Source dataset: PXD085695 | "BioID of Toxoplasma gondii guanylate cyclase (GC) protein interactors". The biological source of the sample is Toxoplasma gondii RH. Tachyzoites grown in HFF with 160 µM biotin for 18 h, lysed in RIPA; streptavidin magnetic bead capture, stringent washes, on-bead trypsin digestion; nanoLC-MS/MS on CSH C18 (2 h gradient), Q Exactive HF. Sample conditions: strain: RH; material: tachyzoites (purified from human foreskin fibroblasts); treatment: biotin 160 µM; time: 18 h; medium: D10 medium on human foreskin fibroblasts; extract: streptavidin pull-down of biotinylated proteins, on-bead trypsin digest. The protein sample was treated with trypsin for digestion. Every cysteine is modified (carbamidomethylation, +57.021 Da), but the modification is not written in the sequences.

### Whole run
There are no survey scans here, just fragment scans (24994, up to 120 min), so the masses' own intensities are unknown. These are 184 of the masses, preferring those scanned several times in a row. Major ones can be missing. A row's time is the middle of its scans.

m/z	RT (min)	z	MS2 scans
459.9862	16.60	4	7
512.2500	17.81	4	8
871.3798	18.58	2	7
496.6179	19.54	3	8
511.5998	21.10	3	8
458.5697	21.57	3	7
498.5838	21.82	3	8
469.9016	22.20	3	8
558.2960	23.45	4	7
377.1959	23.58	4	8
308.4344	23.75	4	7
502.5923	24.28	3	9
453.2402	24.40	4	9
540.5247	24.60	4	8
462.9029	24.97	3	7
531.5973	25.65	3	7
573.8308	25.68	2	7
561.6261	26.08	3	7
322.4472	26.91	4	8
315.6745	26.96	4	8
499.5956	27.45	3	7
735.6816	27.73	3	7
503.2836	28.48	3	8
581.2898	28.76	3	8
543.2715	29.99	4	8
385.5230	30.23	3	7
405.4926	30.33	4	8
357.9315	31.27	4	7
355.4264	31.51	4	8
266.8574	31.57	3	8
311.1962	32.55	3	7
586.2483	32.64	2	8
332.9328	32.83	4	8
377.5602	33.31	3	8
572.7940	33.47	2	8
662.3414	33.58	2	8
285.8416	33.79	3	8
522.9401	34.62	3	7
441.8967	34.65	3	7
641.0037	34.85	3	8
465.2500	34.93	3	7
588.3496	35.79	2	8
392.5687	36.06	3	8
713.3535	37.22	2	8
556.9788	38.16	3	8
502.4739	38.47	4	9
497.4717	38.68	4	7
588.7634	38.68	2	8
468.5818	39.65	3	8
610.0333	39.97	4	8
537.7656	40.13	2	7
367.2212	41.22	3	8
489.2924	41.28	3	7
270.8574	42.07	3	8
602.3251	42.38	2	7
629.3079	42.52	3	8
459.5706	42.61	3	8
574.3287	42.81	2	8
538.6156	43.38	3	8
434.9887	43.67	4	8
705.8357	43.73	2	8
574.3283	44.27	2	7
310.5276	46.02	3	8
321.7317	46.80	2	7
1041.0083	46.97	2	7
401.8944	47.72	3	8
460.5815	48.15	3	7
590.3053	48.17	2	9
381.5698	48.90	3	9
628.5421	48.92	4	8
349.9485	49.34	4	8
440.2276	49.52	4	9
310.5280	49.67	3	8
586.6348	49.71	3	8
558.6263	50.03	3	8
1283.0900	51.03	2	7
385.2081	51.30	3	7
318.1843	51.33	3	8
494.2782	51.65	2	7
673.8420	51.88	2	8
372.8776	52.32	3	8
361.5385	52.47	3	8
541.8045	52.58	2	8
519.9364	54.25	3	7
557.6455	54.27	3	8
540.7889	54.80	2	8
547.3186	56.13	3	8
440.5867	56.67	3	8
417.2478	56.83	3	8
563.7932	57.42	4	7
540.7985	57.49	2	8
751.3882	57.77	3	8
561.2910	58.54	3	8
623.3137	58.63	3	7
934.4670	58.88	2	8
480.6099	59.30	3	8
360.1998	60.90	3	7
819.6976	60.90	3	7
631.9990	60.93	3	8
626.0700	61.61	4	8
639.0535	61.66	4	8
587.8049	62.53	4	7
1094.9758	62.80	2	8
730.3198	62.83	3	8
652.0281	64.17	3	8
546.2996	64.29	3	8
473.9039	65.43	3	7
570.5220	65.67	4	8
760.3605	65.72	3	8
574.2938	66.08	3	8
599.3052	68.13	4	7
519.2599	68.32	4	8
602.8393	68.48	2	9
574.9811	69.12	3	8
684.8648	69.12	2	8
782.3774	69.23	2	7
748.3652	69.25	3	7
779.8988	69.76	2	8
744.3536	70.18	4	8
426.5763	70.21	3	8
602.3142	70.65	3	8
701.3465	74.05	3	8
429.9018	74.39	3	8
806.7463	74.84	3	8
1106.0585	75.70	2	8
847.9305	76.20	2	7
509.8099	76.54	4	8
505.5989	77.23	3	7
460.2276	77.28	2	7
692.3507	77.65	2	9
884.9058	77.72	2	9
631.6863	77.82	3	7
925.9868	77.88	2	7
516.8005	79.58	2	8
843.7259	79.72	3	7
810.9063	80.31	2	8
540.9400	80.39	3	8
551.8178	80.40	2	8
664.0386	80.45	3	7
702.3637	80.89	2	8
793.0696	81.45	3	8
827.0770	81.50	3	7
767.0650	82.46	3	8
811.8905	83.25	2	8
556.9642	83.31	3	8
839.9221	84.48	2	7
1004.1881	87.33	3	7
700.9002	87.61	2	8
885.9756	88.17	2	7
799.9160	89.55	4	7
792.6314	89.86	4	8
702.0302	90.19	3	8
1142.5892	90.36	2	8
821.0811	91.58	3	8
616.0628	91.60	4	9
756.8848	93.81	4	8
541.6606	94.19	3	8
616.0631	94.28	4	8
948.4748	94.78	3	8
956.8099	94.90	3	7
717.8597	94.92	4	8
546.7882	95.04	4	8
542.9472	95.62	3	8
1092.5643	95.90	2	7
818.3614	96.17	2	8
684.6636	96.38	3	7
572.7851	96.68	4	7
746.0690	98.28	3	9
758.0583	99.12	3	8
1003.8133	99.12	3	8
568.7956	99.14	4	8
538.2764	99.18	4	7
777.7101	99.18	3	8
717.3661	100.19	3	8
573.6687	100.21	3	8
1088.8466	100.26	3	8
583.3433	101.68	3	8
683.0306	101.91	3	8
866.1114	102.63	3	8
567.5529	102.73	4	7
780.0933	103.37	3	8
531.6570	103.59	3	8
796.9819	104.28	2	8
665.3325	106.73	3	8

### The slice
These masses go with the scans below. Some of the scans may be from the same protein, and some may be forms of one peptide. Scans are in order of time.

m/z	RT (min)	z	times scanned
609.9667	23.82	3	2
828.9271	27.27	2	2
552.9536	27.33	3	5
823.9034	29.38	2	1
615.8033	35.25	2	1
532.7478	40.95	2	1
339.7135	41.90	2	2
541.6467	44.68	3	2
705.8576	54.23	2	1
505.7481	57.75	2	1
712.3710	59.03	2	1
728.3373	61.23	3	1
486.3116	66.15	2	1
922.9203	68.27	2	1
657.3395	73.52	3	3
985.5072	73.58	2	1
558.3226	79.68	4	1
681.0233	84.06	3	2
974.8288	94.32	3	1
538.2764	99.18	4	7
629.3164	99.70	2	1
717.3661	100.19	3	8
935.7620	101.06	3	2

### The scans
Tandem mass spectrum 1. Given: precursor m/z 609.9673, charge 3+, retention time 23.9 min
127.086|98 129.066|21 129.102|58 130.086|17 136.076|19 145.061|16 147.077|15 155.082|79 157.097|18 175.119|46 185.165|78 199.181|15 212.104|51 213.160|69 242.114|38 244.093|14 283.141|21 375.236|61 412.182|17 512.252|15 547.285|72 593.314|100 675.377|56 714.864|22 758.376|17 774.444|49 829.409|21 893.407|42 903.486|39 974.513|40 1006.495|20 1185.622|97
Marked peaks:
  175.119 y1
  375.236 y3
  547.285 y5
  675.377 y6
  774.444 y7
  903.486 y8
  974.513 y9
  1185.622 y11
  593.314 y11²⁺
  714.864 y14²⁺
  155.082 b2
  242.114 b3
  127.086 a2
  129.066 int(AG)
  212.104 int(PN)
  244.093 int(GGE)
  283.141 int(PNA)
  412.182 int(EPNA)
Rank 1: GPSSAGGEPNAEVKGDVTR [98%]
From: Selenide, water dikinase (TGRH88_032830, A0A7J6K5X8)

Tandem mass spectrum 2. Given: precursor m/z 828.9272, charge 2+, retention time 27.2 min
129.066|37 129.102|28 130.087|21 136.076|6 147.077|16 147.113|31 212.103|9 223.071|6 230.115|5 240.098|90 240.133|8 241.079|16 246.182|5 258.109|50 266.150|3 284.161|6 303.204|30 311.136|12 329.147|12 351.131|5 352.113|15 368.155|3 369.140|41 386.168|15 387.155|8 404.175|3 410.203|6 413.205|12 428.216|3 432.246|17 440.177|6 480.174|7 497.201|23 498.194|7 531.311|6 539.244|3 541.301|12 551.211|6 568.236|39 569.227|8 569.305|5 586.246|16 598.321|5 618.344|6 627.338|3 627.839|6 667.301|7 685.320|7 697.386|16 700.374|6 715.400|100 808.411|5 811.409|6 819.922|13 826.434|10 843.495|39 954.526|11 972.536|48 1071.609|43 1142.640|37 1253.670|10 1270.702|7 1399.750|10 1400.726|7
Marked peaks:
  147.113 y1
  246.182 y2
  303.204 y3
  432.246 y4
  531.311 y5
  618.344 y6
  715.400 y7
  843.495 y8
  972.536 y9
  1071.609 y10
  1142.640 y11
  1270.702 y12
  1399.750 y13
  700.374 y13²⁺
  258.109 b2
  387.155 b3
  586.246 b5
  685.320 b6
  129.102 y1-H2O
  130.087 y1-NH3
  697.386 y7-H2O
  954.526 y9-H2O
  1253.670 y12-NH3
  627.338 y12-NH3²⁺
  240.098 b2-H2O
  241.079 b2-NH3
  369.140 b3-H2O
  497.201 b4-H2O
  568.236 b5-H2O
  569.227 b5-NH3
  667.301 b6-H2O
  230.115 a2
  819.922 precursor-H2O²⁺
  266.150 int(PSV-H2O)
  284.161 int(PSV)
  311.136 int(EQA-H2O)
  329.147 int(EQA)
  368.155 int(QEQ-H2O)
  386.168 int(QEQ)
  413.205 int(PSVE)
  428.216 int(EQAV)
Rank 1: EQEQAVEKPSVEGVK [99%]
From: 60S ribosomal protein L17, putative (BN1205_105210, B9Q363)

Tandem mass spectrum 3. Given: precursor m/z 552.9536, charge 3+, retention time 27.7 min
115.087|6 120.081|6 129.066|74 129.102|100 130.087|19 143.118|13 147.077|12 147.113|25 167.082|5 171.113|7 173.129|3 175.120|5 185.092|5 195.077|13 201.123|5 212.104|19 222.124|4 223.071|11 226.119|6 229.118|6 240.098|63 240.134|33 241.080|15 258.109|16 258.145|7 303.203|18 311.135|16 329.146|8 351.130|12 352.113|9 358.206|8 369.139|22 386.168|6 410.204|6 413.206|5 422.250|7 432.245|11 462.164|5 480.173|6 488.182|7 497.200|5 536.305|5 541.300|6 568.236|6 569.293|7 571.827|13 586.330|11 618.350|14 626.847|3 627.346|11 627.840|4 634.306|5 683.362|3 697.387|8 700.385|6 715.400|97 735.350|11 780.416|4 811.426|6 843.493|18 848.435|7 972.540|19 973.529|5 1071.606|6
Same neutral mass as scan 2, at another charge. The peaks in common include scan 2's y3, y4, y6, y7, y8, y9, y10 and y13²⁺.
Marked peaks:
  147.113 y1
  303.203 y3
  432.245 y4
  618.350 y6
  715.400 y7
  358.206 y7²⁺
  843.493 y8
  422.250 y8²⁺
  972.540 y9
  1071.606 y10
  536.305 y10²⁺
  571.827 y11²⁺
  700.385 y13²⁺
  258.109 b2
  129.102 y1-H2O
  130.087 y1-NH3
  697.387 y7-H2O
  626.847 y12-H2O²⁺
  627.346 y12-NH3²⁺
  240.098 b2-H2O
  241.080 b2-NH3
  369.139 b3-H2O
  497.200 b4-H2O
  568.236 b5-H2O
  143.118 int(AV-CO)
  167.082 int(PS-H2O)
  171.113 int(AV)
  185.092 int(PS)
  201.123 int(VE-CO)
  229.118 int(VE)
  240.134 int(EK-H2O)
  258.145 int(EK)
  311.135 int(EQA-H2O)
  329.146 int(EQA)
  386.168 int(QEQ)
  413.206 int(PSVE)
  569.293 int(PSVEGV)
Rank 1: EQEQAVEKPSVEGVK [99%]
From: 60S ribosomal protein L17, putative (BN1205_105210, B9Q363)

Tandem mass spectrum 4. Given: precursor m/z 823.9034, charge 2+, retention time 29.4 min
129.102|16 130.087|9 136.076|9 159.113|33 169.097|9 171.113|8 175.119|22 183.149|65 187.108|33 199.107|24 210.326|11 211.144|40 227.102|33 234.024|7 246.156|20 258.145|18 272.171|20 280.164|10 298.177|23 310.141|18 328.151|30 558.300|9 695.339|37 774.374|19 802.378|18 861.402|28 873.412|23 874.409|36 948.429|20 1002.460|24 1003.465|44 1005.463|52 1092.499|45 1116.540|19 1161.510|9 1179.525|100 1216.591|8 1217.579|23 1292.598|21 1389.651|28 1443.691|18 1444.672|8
Marked peaks:
  175.119 y1
  272.171 y2
  558.300 y5
  774.374 y7
  861.402 y8
  948.429 y9
  1005.463 y10
  1092.499 y11
  1179.525 y12
  1292.598 y13
  1389.651 y14
  695.339 y14²⁺
  187.108 b2
  258.145 b3
  1161.510 y12-H2O
  1443.691 y15-NH3
  169.097 b2-H2O
  159.113 a2
  171.113 int(VA)
  183.149 int(PL-CO)
  211.144 int(PL)
  280.164 int(PLS-H2O)
  298.177 int(PLS)
Rank 1: SVAPLSSGSSSETANPR [99%]
From: PH domain-containing protein (TGVEG_226340, V4ZFL3)

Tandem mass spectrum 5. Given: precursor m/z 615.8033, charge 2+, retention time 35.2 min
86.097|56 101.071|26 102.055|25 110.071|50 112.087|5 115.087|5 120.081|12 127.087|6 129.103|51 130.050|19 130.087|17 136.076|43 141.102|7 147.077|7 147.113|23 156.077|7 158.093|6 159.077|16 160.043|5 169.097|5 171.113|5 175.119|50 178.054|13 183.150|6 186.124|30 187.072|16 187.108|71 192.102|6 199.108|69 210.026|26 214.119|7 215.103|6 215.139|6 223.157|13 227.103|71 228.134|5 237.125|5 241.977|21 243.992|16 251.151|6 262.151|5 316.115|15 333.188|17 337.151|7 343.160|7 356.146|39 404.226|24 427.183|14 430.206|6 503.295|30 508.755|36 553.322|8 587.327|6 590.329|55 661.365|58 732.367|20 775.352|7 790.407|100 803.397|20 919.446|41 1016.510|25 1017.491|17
Marked peaks:
  175.119 y1
  262.151 y2
  333.188 y3
  404.226 y4
  503.295 y5
  590.329 y6
  661.365 y7
  790.407 y8
  919.446 y9
  1016.510 y10
  508.755 y10²⁺
  215.103 b2
  158.093 y1-NH3
  187.108 a2
  356.146 int(PEE)
  427.183 int(PEEA)
  102.055 E immonium
  112.087 R-NH3 immonium
Rank 1: DVPEEASVAASR [99%]
From: H(+)-exporting diphosphatase (BN1205_003120, B6KH90)

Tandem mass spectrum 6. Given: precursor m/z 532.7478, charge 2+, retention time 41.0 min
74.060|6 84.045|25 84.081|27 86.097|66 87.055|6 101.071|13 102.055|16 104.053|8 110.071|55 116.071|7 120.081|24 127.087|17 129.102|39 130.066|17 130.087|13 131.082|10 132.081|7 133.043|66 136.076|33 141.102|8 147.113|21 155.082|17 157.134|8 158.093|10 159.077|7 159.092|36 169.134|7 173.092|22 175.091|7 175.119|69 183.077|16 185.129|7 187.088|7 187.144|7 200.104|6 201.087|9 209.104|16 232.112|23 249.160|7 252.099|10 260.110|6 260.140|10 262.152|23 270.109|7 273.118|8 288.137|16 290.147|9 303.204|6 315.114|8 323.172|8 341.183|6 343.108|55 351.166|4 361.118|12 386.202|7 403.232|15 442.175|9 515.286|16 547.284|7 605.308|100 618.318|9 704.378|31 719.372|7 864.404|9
Marked peaks:
  175.119 y1
  290.147 y2
  403.232 y3
  605.308 y5
  704.378 y6
  864.404 y7
  201.087 b2
  361.118 b3
  158.093 y1-NH3
  273.118 y2-NH3
  386.202 y3-NH3
  183.077 b2-H2O
  343.108 b3-H2O
  442.175 b4-H2O
  102.055 a1
  173.092 a2
  84.045 E-H2O immonium
  86.097 L/I immonium
  104.053 M immonium
  133.043 C(cam) immonium
Rank 1: EACVAMLDR [99%]
From: Myosin H (BN1205_103120, B9PP83)

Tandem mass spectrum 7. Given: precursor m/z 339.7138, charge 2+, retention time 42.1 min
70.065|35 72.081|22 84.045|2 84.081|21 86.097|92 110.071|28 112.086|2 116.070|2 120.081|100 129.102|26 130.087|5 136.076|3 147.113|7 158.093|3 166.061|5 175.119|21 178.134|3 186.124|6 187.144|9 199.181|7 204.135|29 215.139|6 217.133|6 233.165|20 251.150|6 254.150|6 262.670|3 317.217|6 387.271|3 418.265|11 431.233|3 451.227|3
Marked peaks: none made
Rank 1: none found

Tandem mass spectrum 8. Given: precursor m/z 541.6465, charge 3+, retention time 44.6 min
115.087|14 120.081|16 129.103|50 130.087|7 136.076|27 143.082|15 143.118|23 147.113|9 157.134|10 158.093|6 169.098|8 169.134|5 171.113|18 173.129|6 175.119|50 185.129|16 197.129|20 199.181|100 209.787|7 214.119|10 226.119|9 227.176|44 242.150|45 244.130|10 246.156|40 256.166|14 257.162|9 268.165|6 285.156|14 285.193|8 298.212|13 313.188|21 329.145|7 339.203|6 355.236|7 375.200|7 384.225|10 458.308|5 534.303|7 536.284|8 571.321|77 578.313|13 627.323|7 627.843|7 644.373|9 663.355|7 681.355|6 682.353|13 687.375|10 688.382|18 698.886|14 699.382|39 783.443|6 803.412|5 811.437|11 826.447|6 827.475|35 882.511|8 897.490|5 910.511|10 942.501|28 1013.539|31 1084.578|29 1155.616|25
Marked peaks:
  175.119 y1
  246.156 y2
  375.200 y3
  571.321 y5
  699.382 y6
  827.475 y7
  942.501 y8
  1013.539 y9
  1084.578 y10
  1155.616 y11
  578.313 y11²⁺
  627.843 y12²⁺
  698.886 y14²⁺
  227.176 b2
  298.212 b3
  158.093 y1-NH3
  682.353 y6-NH3
  199.181 a2
  115.087 int(AA-CO)
  143.082 int(AA)
  143.118 int(AV-CO)
  157.134 int(LA-CO)
  169.134 int(PV-CO)
  171.113 int(AV)
  185.129 int(LA)
  197.129 int(PV)
  214.119 int(AAA)
  226.119 int(QP)
  242.150 int(AAV)
  244.130 int(DK)
  256.166 int(LAA)
  257.162 int(KQ)
  313.188 int(AAVA)
  329.145 int(AAAD)
  355.236 int(LAAV)
Rank 1: ILAAVAAADKQPVEAR [99%]
From: Selenide, water dikinase (TGRH88_032830, A0A7J6K5X8)

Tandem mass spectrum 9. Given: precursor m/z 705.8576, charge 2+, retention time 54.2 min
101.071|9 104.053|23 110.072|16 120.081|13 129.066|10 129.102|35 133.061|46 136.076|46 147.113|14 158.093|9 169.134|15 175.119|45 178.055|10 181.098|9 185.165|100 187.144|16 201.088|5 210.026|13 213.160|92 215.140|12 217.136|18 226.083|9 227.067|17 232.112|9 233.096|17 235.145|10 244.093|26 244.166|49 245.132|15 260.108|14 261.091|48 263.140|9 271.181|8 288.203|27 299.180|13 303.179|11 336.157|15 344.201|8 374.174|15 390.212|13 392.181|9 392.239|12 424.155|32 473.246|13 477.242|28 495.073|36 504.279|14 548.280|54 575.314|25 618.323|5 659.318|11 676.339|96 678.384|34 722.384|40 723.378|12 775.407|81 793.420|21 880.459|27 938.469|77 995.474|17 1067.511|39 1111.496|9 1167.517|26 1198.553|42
Marked peaks:
  175.119 y1
  303.179 y3
  390.212 y4
  477.242 y5
  548.280 y6
  676.339 y7
  775.407 y8
  938.469 y9
  1067.511 y10
  1198.553 y11
  213.160 b2
  344.201 b3
  473.246 b4
  158.093 y1-NH3
  659.318 y7-NH3
  185.165 a2
  129.066 int(GA)
  217.136 int(LM-CO)
  233.096 int(ME-CO)
  235.145 int(YV-CO)
  245.132 int(LM)
  261.091 int(ME)
  263.140 int(YV)
  374.174 int(LME)
  392.181 int(EYV)
  424.155 int(MEY)
  101.071 Q immonium
  104.053 M immonium
  136.076 Y immonium
Rank 1: VLMEYVQASSGAR [99%]
From: Selenide, water dikinase (TGRH88_032830, A0A7J6K5X8)
Probably mixed in: DQGDDSAFASEIR (2+), giving b2 244.093, y2 288.203, y4 504.279, y5 575.314, y6 722.384, y7 793.420, y8 880.459, y9 995.474

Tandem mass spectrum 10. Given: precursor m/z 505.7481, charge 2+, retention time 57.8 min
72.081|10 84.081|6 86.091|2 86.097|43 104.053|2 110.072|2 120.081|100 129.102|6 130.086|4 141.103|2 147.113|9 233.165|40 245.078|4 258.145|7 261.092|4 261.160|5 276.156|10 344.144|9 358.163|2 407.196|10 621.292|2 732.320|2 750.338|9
Marked peaks:
  147.113 y1
  276.156 y2
  407.196 y3
  621.292 y5
  750.338 y6
  261.160 b2
  129.102 y1-H2O
  130.086 y1-NH3
  258.145 y2-H2O
  732.320 y6-H2O
  233.165 a2
  245.078 int(ED)
  261.092 int(ME)
  344.144 int(EDV)
  358.163 int(LED)
  72.081 V immonium
  84.081 K-NH3 immonium
  86.097 L/I immonium
  104.053 M immonium
  120.081 F immonium
Rank 1: FLEDVMEK [99%]
From: 60S ribosomal protein L17, putative (BN1205_105210, B9Q363)

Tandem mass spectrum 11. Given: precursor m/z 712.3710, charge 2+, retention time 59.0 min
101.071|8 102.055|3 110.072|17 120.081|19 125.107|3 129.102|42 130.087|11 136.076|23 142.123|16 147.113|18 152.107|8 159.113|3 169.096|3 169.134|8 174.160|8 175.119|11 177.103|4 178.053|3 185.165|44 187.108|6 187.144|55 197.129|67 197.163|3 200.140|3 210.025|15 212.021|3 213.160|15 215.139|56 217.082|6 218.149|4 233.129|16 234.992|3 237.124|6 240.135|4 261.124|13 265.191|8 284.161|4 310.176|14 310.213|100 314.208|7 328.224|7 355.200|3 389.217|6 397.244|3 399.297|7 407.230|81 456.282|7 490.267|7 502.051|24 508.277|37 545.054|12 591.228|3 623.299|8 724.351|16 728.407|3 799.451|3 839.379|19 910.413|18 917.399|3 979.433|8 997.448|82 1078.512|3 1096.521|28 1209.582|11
Marked peaks:
  147.113 y1
  310.176 y2
  407.230 y3
  508.277 y4
  623.299 y5
  724.351 y6
  839.379 y7
  910.413 y8
  997.448 y9
  1096.521 y10
  215.139 b2
  328.224 b3
  129.102 y1-H2O
  130.087 y1-NH3
  389.217 y3-H2O
  490.267 y4-H2O
  979.433 y9-H2O
  1078.512 y10-H2O
  197.129 b2-H2O
  310.213 b3-H2O
  187.144 a2
  159.113 int(VS-CO)
  169.096 int(VS-H2O)
  185.165 int(LV-CO)
  187.108 int(VS)
  213.160 int(LV)
  217.082 int(DT)
  233.129 int(PY-CO)
  261.124 int(PY)
  314.208 int(TLV)
  136.076 Y immonium
Rank 1: LTLVSADTDTPYK [99%]
From: Selenide, water dikinase (TGRH88_032830, A0A7J6K5X8)

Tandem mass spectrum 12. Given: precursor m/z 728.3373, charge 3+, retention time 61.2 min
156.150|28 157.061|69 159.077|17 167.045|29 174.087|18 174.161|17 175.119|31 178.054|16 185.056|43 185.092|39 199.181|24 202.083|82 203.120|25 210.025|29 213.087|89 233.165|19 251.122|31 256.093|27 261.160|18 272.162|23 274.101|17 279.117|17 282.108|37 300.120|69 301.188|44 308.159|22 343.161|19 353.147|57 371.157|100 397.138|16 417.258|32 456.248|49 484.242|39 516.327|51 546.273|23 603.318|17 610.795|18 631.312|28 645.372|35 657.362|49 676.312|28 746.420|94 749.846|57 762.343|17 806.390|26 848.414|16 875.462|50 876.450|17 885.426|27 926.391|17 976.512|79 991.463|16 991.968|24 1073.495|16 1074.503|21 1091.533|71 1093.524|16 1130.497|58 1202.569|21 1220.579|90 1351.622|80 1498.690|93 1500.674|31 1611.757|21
Marked peaks:
  417.258 y3
  516.327 y4
  645.372 y5
  746.420 y6
  875.462 y7
  976.512 y8
  1091.533 y9
  546.273 y9²⁺
  1220.579 y10
  610.795 y10²⁺
  1351.622 y11
  676.312 y11²⁺
  1498.690 y12
  749.846 y12²⁺
  1611.757 y13
  806.390 y13²⁺
  885.426 y15²⁺
  991.463 y17²⁺
  202.083 b2
  1074.503 y9-NH3
  1202.569 y10-H2O
  185.056 b2-NH3
  282.108 b3-NH3
  397.138 b4-NH3
  174.087 a2
  159.077 int(SA)
  185.092 int(PD-CO)
  213.087 int(PD)
  233.165 int(IF-CO)
  251.122 int(FM-CO)
  261.160 int(IF)
  272.162 int(SAI)
  279.117 int(FM)
  300.120 int(PDS)
  343.161 int(EVN)
  371.157 int(PDSA)
  484.242 int(PDSAI)
  631.312 int(PDSAIF)
  991.968 y17²⁺ M+1
Rank 1: SNPDSAIFMEDTETEVNRK [99%]
From: tyrosine--tRNA ligase (TGVEG_251880, A0A125YTE0)

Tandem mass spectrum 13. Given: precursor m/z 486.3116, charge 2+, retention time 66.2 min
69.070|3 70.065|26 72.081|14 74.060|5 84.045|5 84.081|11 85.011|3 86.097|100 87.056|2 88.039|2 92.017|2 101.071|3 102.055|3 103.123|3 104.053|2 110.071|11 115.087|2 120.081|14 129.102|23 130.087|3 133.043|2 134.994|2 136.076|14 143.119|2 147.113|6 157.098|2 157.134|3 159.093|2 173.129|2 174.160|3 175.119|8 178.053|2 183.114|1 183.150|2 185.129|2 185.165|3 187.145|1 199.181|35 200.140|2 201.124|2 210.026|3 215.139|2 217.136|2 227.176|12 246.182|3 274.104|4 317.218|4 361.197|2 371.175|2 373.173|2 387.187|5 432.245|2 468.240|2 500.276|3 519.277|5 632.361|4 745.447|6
Marked peaks:
  147.113 y1
  246.182 y2
  317.218 y3
  432.245 y4
  519.277 y5
  632.361 y6
  745.447 y7
  227.176 b2
  129.102 y1-H2O
  130.087 y1-NH3
  199.181 a2
  173.129 int(LS-CO)
  183.114 int(LS-H2O)
  201.124 int(LS)
  274.104 int(SDA)
  373.173 int(SDAV)
  387.187 int(LSDA)
  72.081 V immonium
  84.081 K-NH3 immonium
  86.097 L/I immonium
  88.039 D immonium
Rank 1: IILLSDAVK [99%]
From: Acetyltransferase domain-containing protein (BN1205_070590, V4Z8W7)

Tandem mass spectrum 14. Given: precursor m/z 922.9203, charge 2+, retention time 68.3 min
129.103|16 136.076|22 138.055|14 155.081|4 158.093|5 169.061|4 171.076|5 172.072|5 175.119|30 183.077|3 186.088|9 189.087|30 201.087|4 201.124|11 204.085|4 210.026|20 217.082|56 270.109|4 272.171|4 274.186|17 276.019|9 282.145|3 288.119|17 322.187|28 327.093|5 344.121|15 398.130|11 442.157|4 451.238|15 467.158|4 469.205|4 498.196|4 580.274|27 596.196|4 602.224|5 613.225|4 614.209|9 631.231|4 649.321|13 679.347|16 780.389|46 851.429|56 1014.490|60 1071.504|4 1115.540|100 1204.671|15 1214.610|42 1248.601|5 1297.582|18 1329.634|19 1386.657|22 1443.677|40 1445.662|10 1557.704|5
Marked peaks:
  175.119 y1
  322.187 y2
  580.274 y4
  679.347 y5
  780.389 y6
  851.429 y7
  1014.490 y8
  1115.540 y9
  1214.610 y10
  1329.634 y11
  1386.657 y12
  1443.677 y13
  217.082 b2
  288.119 b3
  631.231 b7
  158.093 y1-NH3
  270.109 b3-H2O
  442.157 b5-NH3
  498.196 b6-H2O
  613.225 b7-H2O
  614.209 b7-NH3
  189.087 a2
  172.072 int(NG)
  183.077 int(EA-H2O)
  186.088 int(AN)
  201.087 int(EA)
  201.124 int(VT)
  344.121 int(NGGD)
  136.076 Y immonium
Rank 1: SEANGGDVTYATVEEFR [99%]
From: tyrosine--tRNA ligase (TGVEG_251880, A0A125YTE0)

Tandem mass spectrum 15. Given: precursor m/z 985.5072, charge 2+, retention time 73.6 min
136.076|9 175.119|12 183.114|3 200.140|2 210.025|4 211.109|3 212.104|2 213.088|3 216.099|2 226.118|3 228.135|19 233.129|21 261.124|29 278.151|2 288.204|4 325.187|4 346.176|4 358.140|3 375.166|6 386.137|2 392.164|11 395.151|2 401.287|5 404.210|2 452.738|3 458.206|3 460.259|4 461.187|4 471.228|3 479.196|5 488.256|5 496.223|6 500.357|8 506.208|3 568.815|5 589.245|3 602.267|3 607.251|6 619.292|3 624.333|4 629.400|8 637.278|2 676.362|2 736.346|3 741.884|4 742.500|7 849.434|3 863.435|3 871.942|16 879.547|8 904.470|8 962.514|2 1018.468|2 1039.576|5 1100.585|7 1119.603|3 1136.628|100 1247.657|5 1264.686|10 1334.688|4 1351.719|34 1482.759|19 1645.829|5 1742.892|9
Marked peaks:
  175.119 y1
  288.204 y2
  401.287 y3
  500.357 y4
  629.400 y5
  879.547 y7
  1039.576 y8
  1136.628 y9
  568.815 y9²⁺
  1264.686 y10
  1351.719 y11
  676.362 y11²⁺
  1482.759 y12
  741.884 y12²⁺
  1645.829 y13
  1742.892 y14
  871.942 y14²⁺
  228.135 b2
  325.187 b3
  488.256 b4
  619.292 b5
  1119.603 y9-NH3
  1247.657 y10-NH3
  624.333 y10-NH3²⁺
  1334.688 y11-NH3
  863.435 y14-NH3²⁺
  211.109 b2-NH3
  471.228 b4-NH3
  602.267 b5-NH3
  200.140 a2
  460.259 a4
  212.104 int(NP)
  216.099 int(SQ)
  226.118 int(QP)
  233.129 int(PY-CO)
  261.124 int(PY)
  375.166 int(NPY)
  392.164 int(PYM)
  395.151 int(PCH)
  479.196 int(PYMS)
  506.208 int(NPYM)
  637.278 int(PCHIE)
  736.346 int(PCHIEV)
  136.076 Y immonium
Rank 1: INPYMSQPCHIEVILR [99%]
From: 60S ribosomal protein L17, putative (BN1205_105210, B9Q363)

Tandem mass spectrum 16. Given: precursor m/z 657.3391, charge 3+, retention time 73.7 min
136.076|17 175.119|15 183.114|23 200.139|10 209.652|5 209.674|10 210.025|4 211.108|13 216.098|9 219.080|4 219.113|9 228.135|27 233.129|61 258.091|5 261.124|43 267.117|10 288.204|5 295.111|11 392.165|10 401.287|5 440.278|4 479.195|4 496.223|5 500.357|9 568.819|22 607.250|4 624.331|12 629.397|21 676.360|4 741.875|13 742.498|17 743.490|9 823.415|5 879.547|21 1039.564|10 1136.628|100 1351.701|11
The same neutral mass as scan 15, in a different charge state and at about the same time. Recurring here: that scan's y5, y7, y8, y9, y9²⁺, y11, y11²⁺ and y12²⁺.
Marked peaks:
  175.119 y1
  288.204 y2
  401.287 y3
  500.357 y4
  629.397 y5
  879.547 y7
  440.278 y7²⁺
  1039.564 y8
  1136.628 y9
  568.819 y9²⁺
  1351.701 y11
  676.360 y11²⁺
  741.875 y12²⁺
  823.415 y13²⁺
  228.135 b2
  624.331 y10-NH3²⁺
  211.108 b2-NH3
  200.139 a2
  216.098 int(SQ)
  219.080 int(MS)
  233.129 int(PY-CO)
  258.091 int(PC)
  261.124 int(PY)
  267.117 int(YM-CO)
  295.111 int(YM)
  392.165 int(PYM)
  479.195 int(PYMS)
  136.076 Y immonium
Rank 1: INPYMSQPCHIEVILR [99%]
From: 60S ribosomal protein L17, putative (BN1205_105210, B9Q363)

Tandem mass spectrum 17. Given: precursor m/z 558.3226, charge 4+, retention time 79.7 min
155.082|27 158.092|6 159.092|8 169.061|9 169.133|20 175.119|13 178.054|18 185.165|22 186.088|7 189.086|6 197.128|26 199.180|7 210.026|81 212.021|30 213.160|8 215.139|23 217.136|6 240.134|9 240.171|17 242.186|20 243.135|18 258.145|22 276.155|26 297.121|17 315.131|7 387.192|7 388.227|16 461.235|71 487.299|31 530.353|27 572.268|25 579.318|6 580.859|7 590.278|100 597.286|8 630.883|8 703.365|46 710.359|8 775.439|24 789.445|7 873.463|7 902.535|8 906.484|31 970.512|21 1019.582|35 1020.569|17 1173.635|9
Marked peaks:
  276.155 y2
  461.235 y4
  590.278 y5
  703.365 y6
  873.463 y8
  970.512 y9
  242.186 b2
  630.883 b11²⁺
  258.145 y2-H2O
  387.192 y3-NH3
  572.268 y5-H2O
  297.121 int(EGQ-H2O)
  315.131 int(EGQ)
Rank 1: LKPVILSHQMLPGLLEGQEK [90%]
From: tyrosine--tRNA ligase (TGVEG_251880, A0A125YTE0)

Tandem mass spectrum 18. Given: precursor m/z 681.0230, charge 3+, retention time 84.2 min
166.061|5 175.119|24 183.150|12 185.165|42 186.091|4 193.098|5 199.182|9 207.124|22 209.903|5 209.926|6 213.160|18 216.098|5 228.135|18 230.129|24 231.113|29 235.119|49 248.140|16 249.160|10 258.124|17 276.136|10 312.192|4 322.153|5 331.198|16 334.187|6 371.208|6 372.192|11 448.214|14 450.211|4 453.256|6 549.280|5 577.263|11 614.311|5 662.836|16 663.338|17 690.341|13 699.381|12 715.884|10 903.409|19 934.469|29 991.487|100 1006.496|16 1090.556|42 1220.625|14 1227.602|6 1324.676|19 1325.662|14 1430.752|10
Marked peaks:
  175.119 y1
  448.214 y4
  577.263 y5
  690.341 y6
  934.469 y8
  991.487 y9
  1090.556 y10
  1227.602 y11
  614.311 y11²⁺
  1324.676 y12
  662.836 y12²⁺
  276.136 b2
  216.098 y4-NH3²⁺
  258.124 b2-H2O
  371.208 b3-H2O
  372.192 b3-NH3
  699.381 b6-H2O
  248.140 a2
  207.124 int(PH-CO)
  235.119 int(PH)
  334.187 int(PHV)
  450.211 int(SQPH)
  663.338 y12²⁺ M+1
Rank 1: QFLLSQPHVGPFLEASDR [99%]
From: Elongation of fatty acids protein (BN1205_102470, B9QJA7)

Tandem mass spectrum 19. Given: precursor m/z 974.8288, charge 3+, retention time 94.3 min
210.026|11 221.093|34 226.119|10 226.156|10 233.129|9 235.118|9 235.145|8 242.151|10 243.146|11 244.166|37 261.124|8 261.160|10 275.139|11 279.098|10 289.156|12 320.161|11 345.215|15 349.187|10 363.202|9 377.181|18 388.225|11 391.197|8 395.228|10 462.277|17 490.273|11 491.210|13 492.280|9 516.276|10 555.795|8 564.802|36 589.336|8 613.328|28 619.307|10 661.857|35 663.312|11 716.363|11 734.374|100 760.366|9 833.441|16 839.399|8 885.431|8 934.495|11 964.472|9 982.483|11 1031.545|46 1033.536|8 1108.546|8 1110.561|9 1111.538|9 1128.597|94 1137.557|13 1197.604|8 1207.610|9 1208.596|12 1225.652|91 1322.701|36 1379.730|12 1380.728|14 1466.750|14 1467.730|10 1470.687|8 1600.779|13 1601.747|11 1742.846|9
Marked peaks:
  244.166 y2
  345.215 y3
  734.374 y6
  833.441 y7
  934.495 y8
  1031.545 y9
  516.276 y9²⁺
  1128.597 y10
  564.802 y10²⁺
  1225.652 y11
  613.328 y11²⁺
  1322.701 y12
  661.857 y12²⁺
  1379.730 y13
  1466.750 y14
  221.093 b2
  320.161 b3
  377.181 b4
  490.273 b5
  839.399 b8
  1600.779 b15
  226.156 y2-H2O
  619.307 y5-H2O
  716.363 y6-H2O
  555.795 y10-H2O²⁺
  1033.536 y19-H2O²⁺
  349.187 a4
  233.129 int(PY-CO)
  242.151 int(GLA)
  243.146 int(NK)
  261.124 int(PY)
  279.098 int(DY)
  395.228 int(PPTV)
  492.280 int(PPPTV)
  589.336 int(PPPPTV)
  1380.728 y13 M+1
Rank 1: GYVGLADYVNKFESGPPPPTVPYETPK [99%]
From: RNA recognition motif-containing protein (BN1205_044210, B9Q072)

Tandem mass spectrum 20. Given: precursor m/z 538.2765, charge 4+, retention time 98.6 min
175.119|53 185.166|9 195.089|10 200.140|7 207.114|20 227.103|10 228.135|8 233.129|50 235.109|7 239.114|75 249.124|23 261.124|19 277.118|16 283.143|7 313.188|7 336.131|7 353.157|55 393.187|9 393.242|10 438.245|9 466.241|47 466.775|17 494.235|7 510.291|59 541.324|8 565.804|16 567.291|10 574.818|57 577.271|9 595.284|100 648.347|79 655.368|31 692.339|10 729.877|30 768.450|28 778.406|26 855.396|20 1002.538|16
Marked peaks:
  175.119 y1
  393.242 y6²⁺
  466.775 y7²⁺
  510.291 y8²⁺
  574.818 y9²⁺
  648.347 y10²⁺
  729.877 y11²⁺
  778.406 y12²⁺
  239.114 b2
  353.157 b3
  466.241 b4
  595.284 b5
  692.339 b6
  855.396 b7
  541.324 y4-NH3
  655.368 y5-NH3
  768.450 y6-NH3
  565.804 y9-H2O²⁺
  336.131 b3-NH3
  577.271 b5-H2O
  438.245 a4
  567.291 a5
  200.140 int(NL-CO)
  207.114 int(SF-CO)
  227.103 int(EP)
  228.135 int(NL)
  233.129 int(PY-CO)
  235.109 int(SF)
  249.124 int(FE-CO)
  261.124 int(PY)
  277.118 int(FE)
  494.235 int(HNLE)
Rank 1: THNLEPYFESFINNLRR [99%]

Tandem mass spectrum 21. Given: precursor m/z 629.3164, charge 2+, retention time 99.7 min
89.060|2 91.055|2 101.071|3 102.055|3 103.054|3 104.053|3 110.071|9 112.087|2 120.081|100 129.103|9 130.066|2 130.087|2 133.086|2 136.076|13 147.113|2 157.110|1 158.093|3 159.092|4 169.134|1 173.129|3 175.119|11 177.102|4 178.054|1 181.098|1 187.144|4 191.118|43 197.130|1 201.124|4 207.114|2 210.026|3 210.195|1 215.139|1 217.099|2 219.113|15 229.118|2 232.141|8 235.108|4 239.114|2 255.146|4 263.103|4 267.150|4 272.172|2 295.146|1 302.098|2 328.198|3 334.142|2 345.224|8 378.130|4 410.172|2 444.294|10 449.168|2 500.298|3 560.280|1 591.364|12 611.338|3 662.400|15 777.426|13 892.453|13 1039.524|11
Marked peaks:
  175.119 y1
  232.141 y2
  345.224 y3
  444.294 y4
  591.364 y5
  662.400 y6
  777.426 y7
  892.453 y8
  1039.524 y9
  219.113 b2
  157.110 y1-H2O
  158.093 y1-NH3
  328.198 y3-NH3
  191.118 a2
  235.108 int(FD-CO)
  263.103 int(FD)
  267.150 int(FF-CO)
  295.146 int(FF)
  302.098 int(DDA)
  334.142 int(DAF)
  378.130 int(FDD)
  410.172 int(FFD)
  449.168 int(FDDA)
  112.087 R-NH3 immonium
  120.081 F immonium
Rank 1: AFFDDAFVLGR [99%]
From: Selenide, water dikinase (TGRH88_032830, A0A7J6K5X8)

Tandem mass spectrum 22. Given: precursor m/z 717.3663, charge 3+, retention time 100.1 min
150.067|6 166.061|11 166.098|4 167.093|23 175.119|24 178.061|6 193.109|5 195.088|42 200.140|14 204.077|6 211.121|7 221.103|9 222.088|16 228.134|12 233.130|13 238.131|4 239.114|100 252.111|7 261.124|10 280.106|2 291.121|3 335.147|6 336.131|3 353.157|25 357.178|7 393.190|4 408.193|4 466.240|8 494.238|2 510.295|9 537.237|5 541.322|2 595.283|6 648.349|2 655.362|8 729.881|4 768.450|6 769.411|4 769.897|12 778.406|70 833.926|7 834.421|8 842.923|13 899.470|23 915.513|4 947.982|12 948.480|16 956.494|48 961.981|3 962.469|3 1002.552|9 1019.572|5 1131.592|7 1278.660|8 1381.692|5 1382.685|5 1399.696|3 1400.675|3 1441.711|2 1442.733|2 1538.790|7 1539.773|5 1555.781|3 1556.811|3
The same neutral mass as scan 20, at another charge. Shared peaks include scan 20's b3, b4, b5, y1, y8²⁺, y10²⁺, y11²⁺ and y12²⁺.
Marked peaks:
  175.119 y1
  1019.572 y8
  510.295 y8²⁺
  648.349 y10²⁺
  729.881 y11²⁺
  1555.781 y12
  778.406 y12²⁺
  842.923 y13²⁺
  899.470 y14²⁺
  956.494 y15²⁺
  239.114 b2
  353.157 b3
  466.240 b4
  595.283 b5
  541.322 y4-NH3
  655.362 y5-NH3
  768.450 y6-NH3
  915.513 y7-NH3
  1002.552 y8-NH3
  1131.592 y9-NH3
  1278.660 y10-NH3
  1441.711 y11-NH3
  1538.790 y12-NH3
  769.411 y12-H2O²⁺
  769.897 y12-NH3²⁺
  833.926 y13-H2O²⁺
  834.421 y13-NH3²⁺
  947.982 y15-NH3²⁺
  221.103 b2-H2O
  335.147 b3-H2O
  336.131 b3-NH3
  211.121 a2
  200.140 int(NL-CO)
  228.134 int(NL)
  233.130 int(PY-CO)
  252.111 int(HN)
  261.124 int(PY)
  357.178 int(NLE)
  408.193 int(PYF)
  494.238 int(HNLE)
  537.237 int(EPYF)
  948.480 y15-NH3²⁺ M+1
Rank 1: THNLEPYFESFINNLRR [99%]

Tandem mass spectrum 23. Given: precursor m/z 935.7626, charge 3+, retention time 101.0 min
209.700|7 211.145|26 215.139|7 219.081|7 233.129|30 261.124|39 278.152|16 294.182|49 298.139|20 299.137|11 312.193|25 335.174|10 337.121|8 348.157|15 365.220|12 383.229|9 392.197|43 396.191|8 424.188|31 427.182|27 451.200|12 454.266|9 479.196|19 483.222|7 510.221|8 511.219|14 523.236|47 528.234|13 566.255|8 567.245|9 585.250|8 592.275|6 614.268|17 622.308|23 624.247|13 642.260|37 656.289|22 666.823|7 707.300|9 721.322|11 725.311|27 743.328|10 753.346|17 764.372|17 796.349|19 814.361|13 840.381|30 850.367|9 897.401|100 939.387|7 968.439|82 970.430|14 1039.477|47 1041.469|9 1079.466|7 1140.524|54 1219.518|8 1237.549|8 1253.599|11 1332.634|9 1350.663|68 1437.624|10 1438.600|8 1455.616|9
Marked peaks:
  278.152 y2
  335.174 y3
  392.197 y4
  523.236 y5
  622.308 y6
  753.346 y7
  840.381 y8
  897.401 y9
  968.439 y10
  1039.477 y11
  1140.524 y12
  1253.599 y13
  1350.663 y14
  219.081 b2
  479.196 b4
  642.260 b5
  939.387 b8
  1455.616 b14
  261.124 y2-NH3
  666.823 y14-H2O²⁺
  624.247 b5-H2O
  451.200 a4
  614.268 a5
  211.145 int(PL)
  215.139 int(LT)
  294.182 int(PLT-H2O)
  298.139 int(PAE)
  312.193 int(PLT)
  348.157 int(SPY)
  383.229 int(APLT)
  424.188 int(PYY)
  427.182 int(PAEE)
  454.266 int(PLTAA)
  511.219 int(SPYY)
  528.234 int(PAEET)
  585.250 int(PAEETG)
  592.275 int(PYYPA)
  721.322 int(PYYPAE)
Rank 1: MSPYYPAEETGASAPLTAAGSMVMGGMK [99%]
From: Glideosome-associated protein with multiple-membrane spans GAPM3 (BN1205_019430, B9PIA4)

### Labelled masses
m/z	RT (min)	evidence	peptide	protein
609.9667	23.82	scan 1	GPSSAGGEPNAEVKGDVTR	Selenide, water dikinase (A0A7J6K5X8)
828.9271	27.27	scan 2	EQEQAVEKPSVEGVK	60S ribosomal protein L17, putative (B9Q363)
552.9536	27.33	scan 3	EQEQAVEKPSVEGVK	60S ribosomal protein L17, putative (B9Q363)
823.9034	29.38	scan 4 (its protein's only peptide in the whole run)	SVAPLSSGSSSETANPR	PH domain-containing protein (V4ZFL3) (rests on one peptide)
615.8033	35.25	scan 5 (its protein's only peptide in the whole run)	DVPEEASVAASR	H(+)-exporting diphosphatase (B6KH90) (rests on one peptide)
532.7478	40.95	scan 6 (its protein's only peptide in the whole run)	EACVAMLDR	Myosin H (B9PP83) (rests on one peptide)
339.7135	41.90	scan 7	unassigned	-
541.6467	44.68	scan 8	ILAAVAAADKQPVEAR	Selenide, water dikinase (A0A7J6K5X8)
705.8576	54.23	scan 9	VLMEYVQASSGAR	Selenide, water dikinase (A0A7J6K5X8)
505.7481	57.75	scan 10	FLEDVMEK	60S ribosomal protein L17, putative (B9Q363)
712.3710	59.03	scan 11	LTLVSADTDTPYK	Selenide, water dikinase (A0A7J6K5X8)
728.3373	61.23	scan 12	SNPDSAIFMEDTETEVNRK	tyrosine--tRNA ligase (A0A125YTE0)
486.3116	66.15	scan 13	IILLSDAVK	Acetyltransferase domain-containing protein (V4Z8W7)
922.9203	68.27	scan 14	SEANGGDVTYATVEEFR	tyrosine--tRNA ligase (A0A125YTE0)
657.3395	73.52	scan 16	INPYMSQPCHIEVILR	60S ribosomal protein L17, putative (B9Q363)
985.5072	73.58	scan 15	INPYMSQPCHIEVILR	60S ribosomal protein L17, putative (B9Q363)
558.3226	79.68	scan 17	LKPVILSHQMLPGLLEGQEK	tyrosine--tRNA ligase (A0A125YTE0)
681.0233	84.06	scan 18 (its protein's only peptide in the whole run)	QFLLSQPHVGPFLEASDR	Elongation of fatty acids protein (B9QJA7) (rests on one peptide)
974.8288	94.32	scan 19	GYVGLADYVNKFESGPPPPTVPYETPK	RNA recognition motif-containing protein (B9Q072)
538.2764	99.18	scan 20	THNLEPYFESFINNLRR	-
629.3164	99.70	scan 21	AFFDDAFVLGR	Selenide, water dikinase (A0A7J6K5X8)
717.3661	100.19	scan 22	THNLEPYFESFINNLRR	-
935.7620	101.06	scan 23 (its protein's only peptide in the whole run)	MSPYYPAEETGASAPLTAAGSMVMGGMK	Glideosome-associated protein with multiple-membrane spans GAPM3 (B9PIA4) (rests on one peptide)

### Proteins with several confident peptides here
- Scans 1, 8, 9, 11 and 21: 5 peptides of Selenide, water dikinase (TGRH88_032830, A0A7J6K5X8). These scans cover residues 47-59, 649-667, 712-724, 898-908 and 1106-1121 of its 1298 residues.
- Scans 2, 3, 10, 15 and 16: 3 peptides of 60S ribosomal protein L17, putative (BN1205_105210, B9Q363). These scans cover residues 53-60 and 142-172 of its 195 residues.
- Scans 12, 14 and 17: 3 peptides of tyrosine--tRNA ligase (TGVEG_251880, A0A125YTE0). These scans cover residues 395-414, 418-436 and 472-488 of its 540 residues.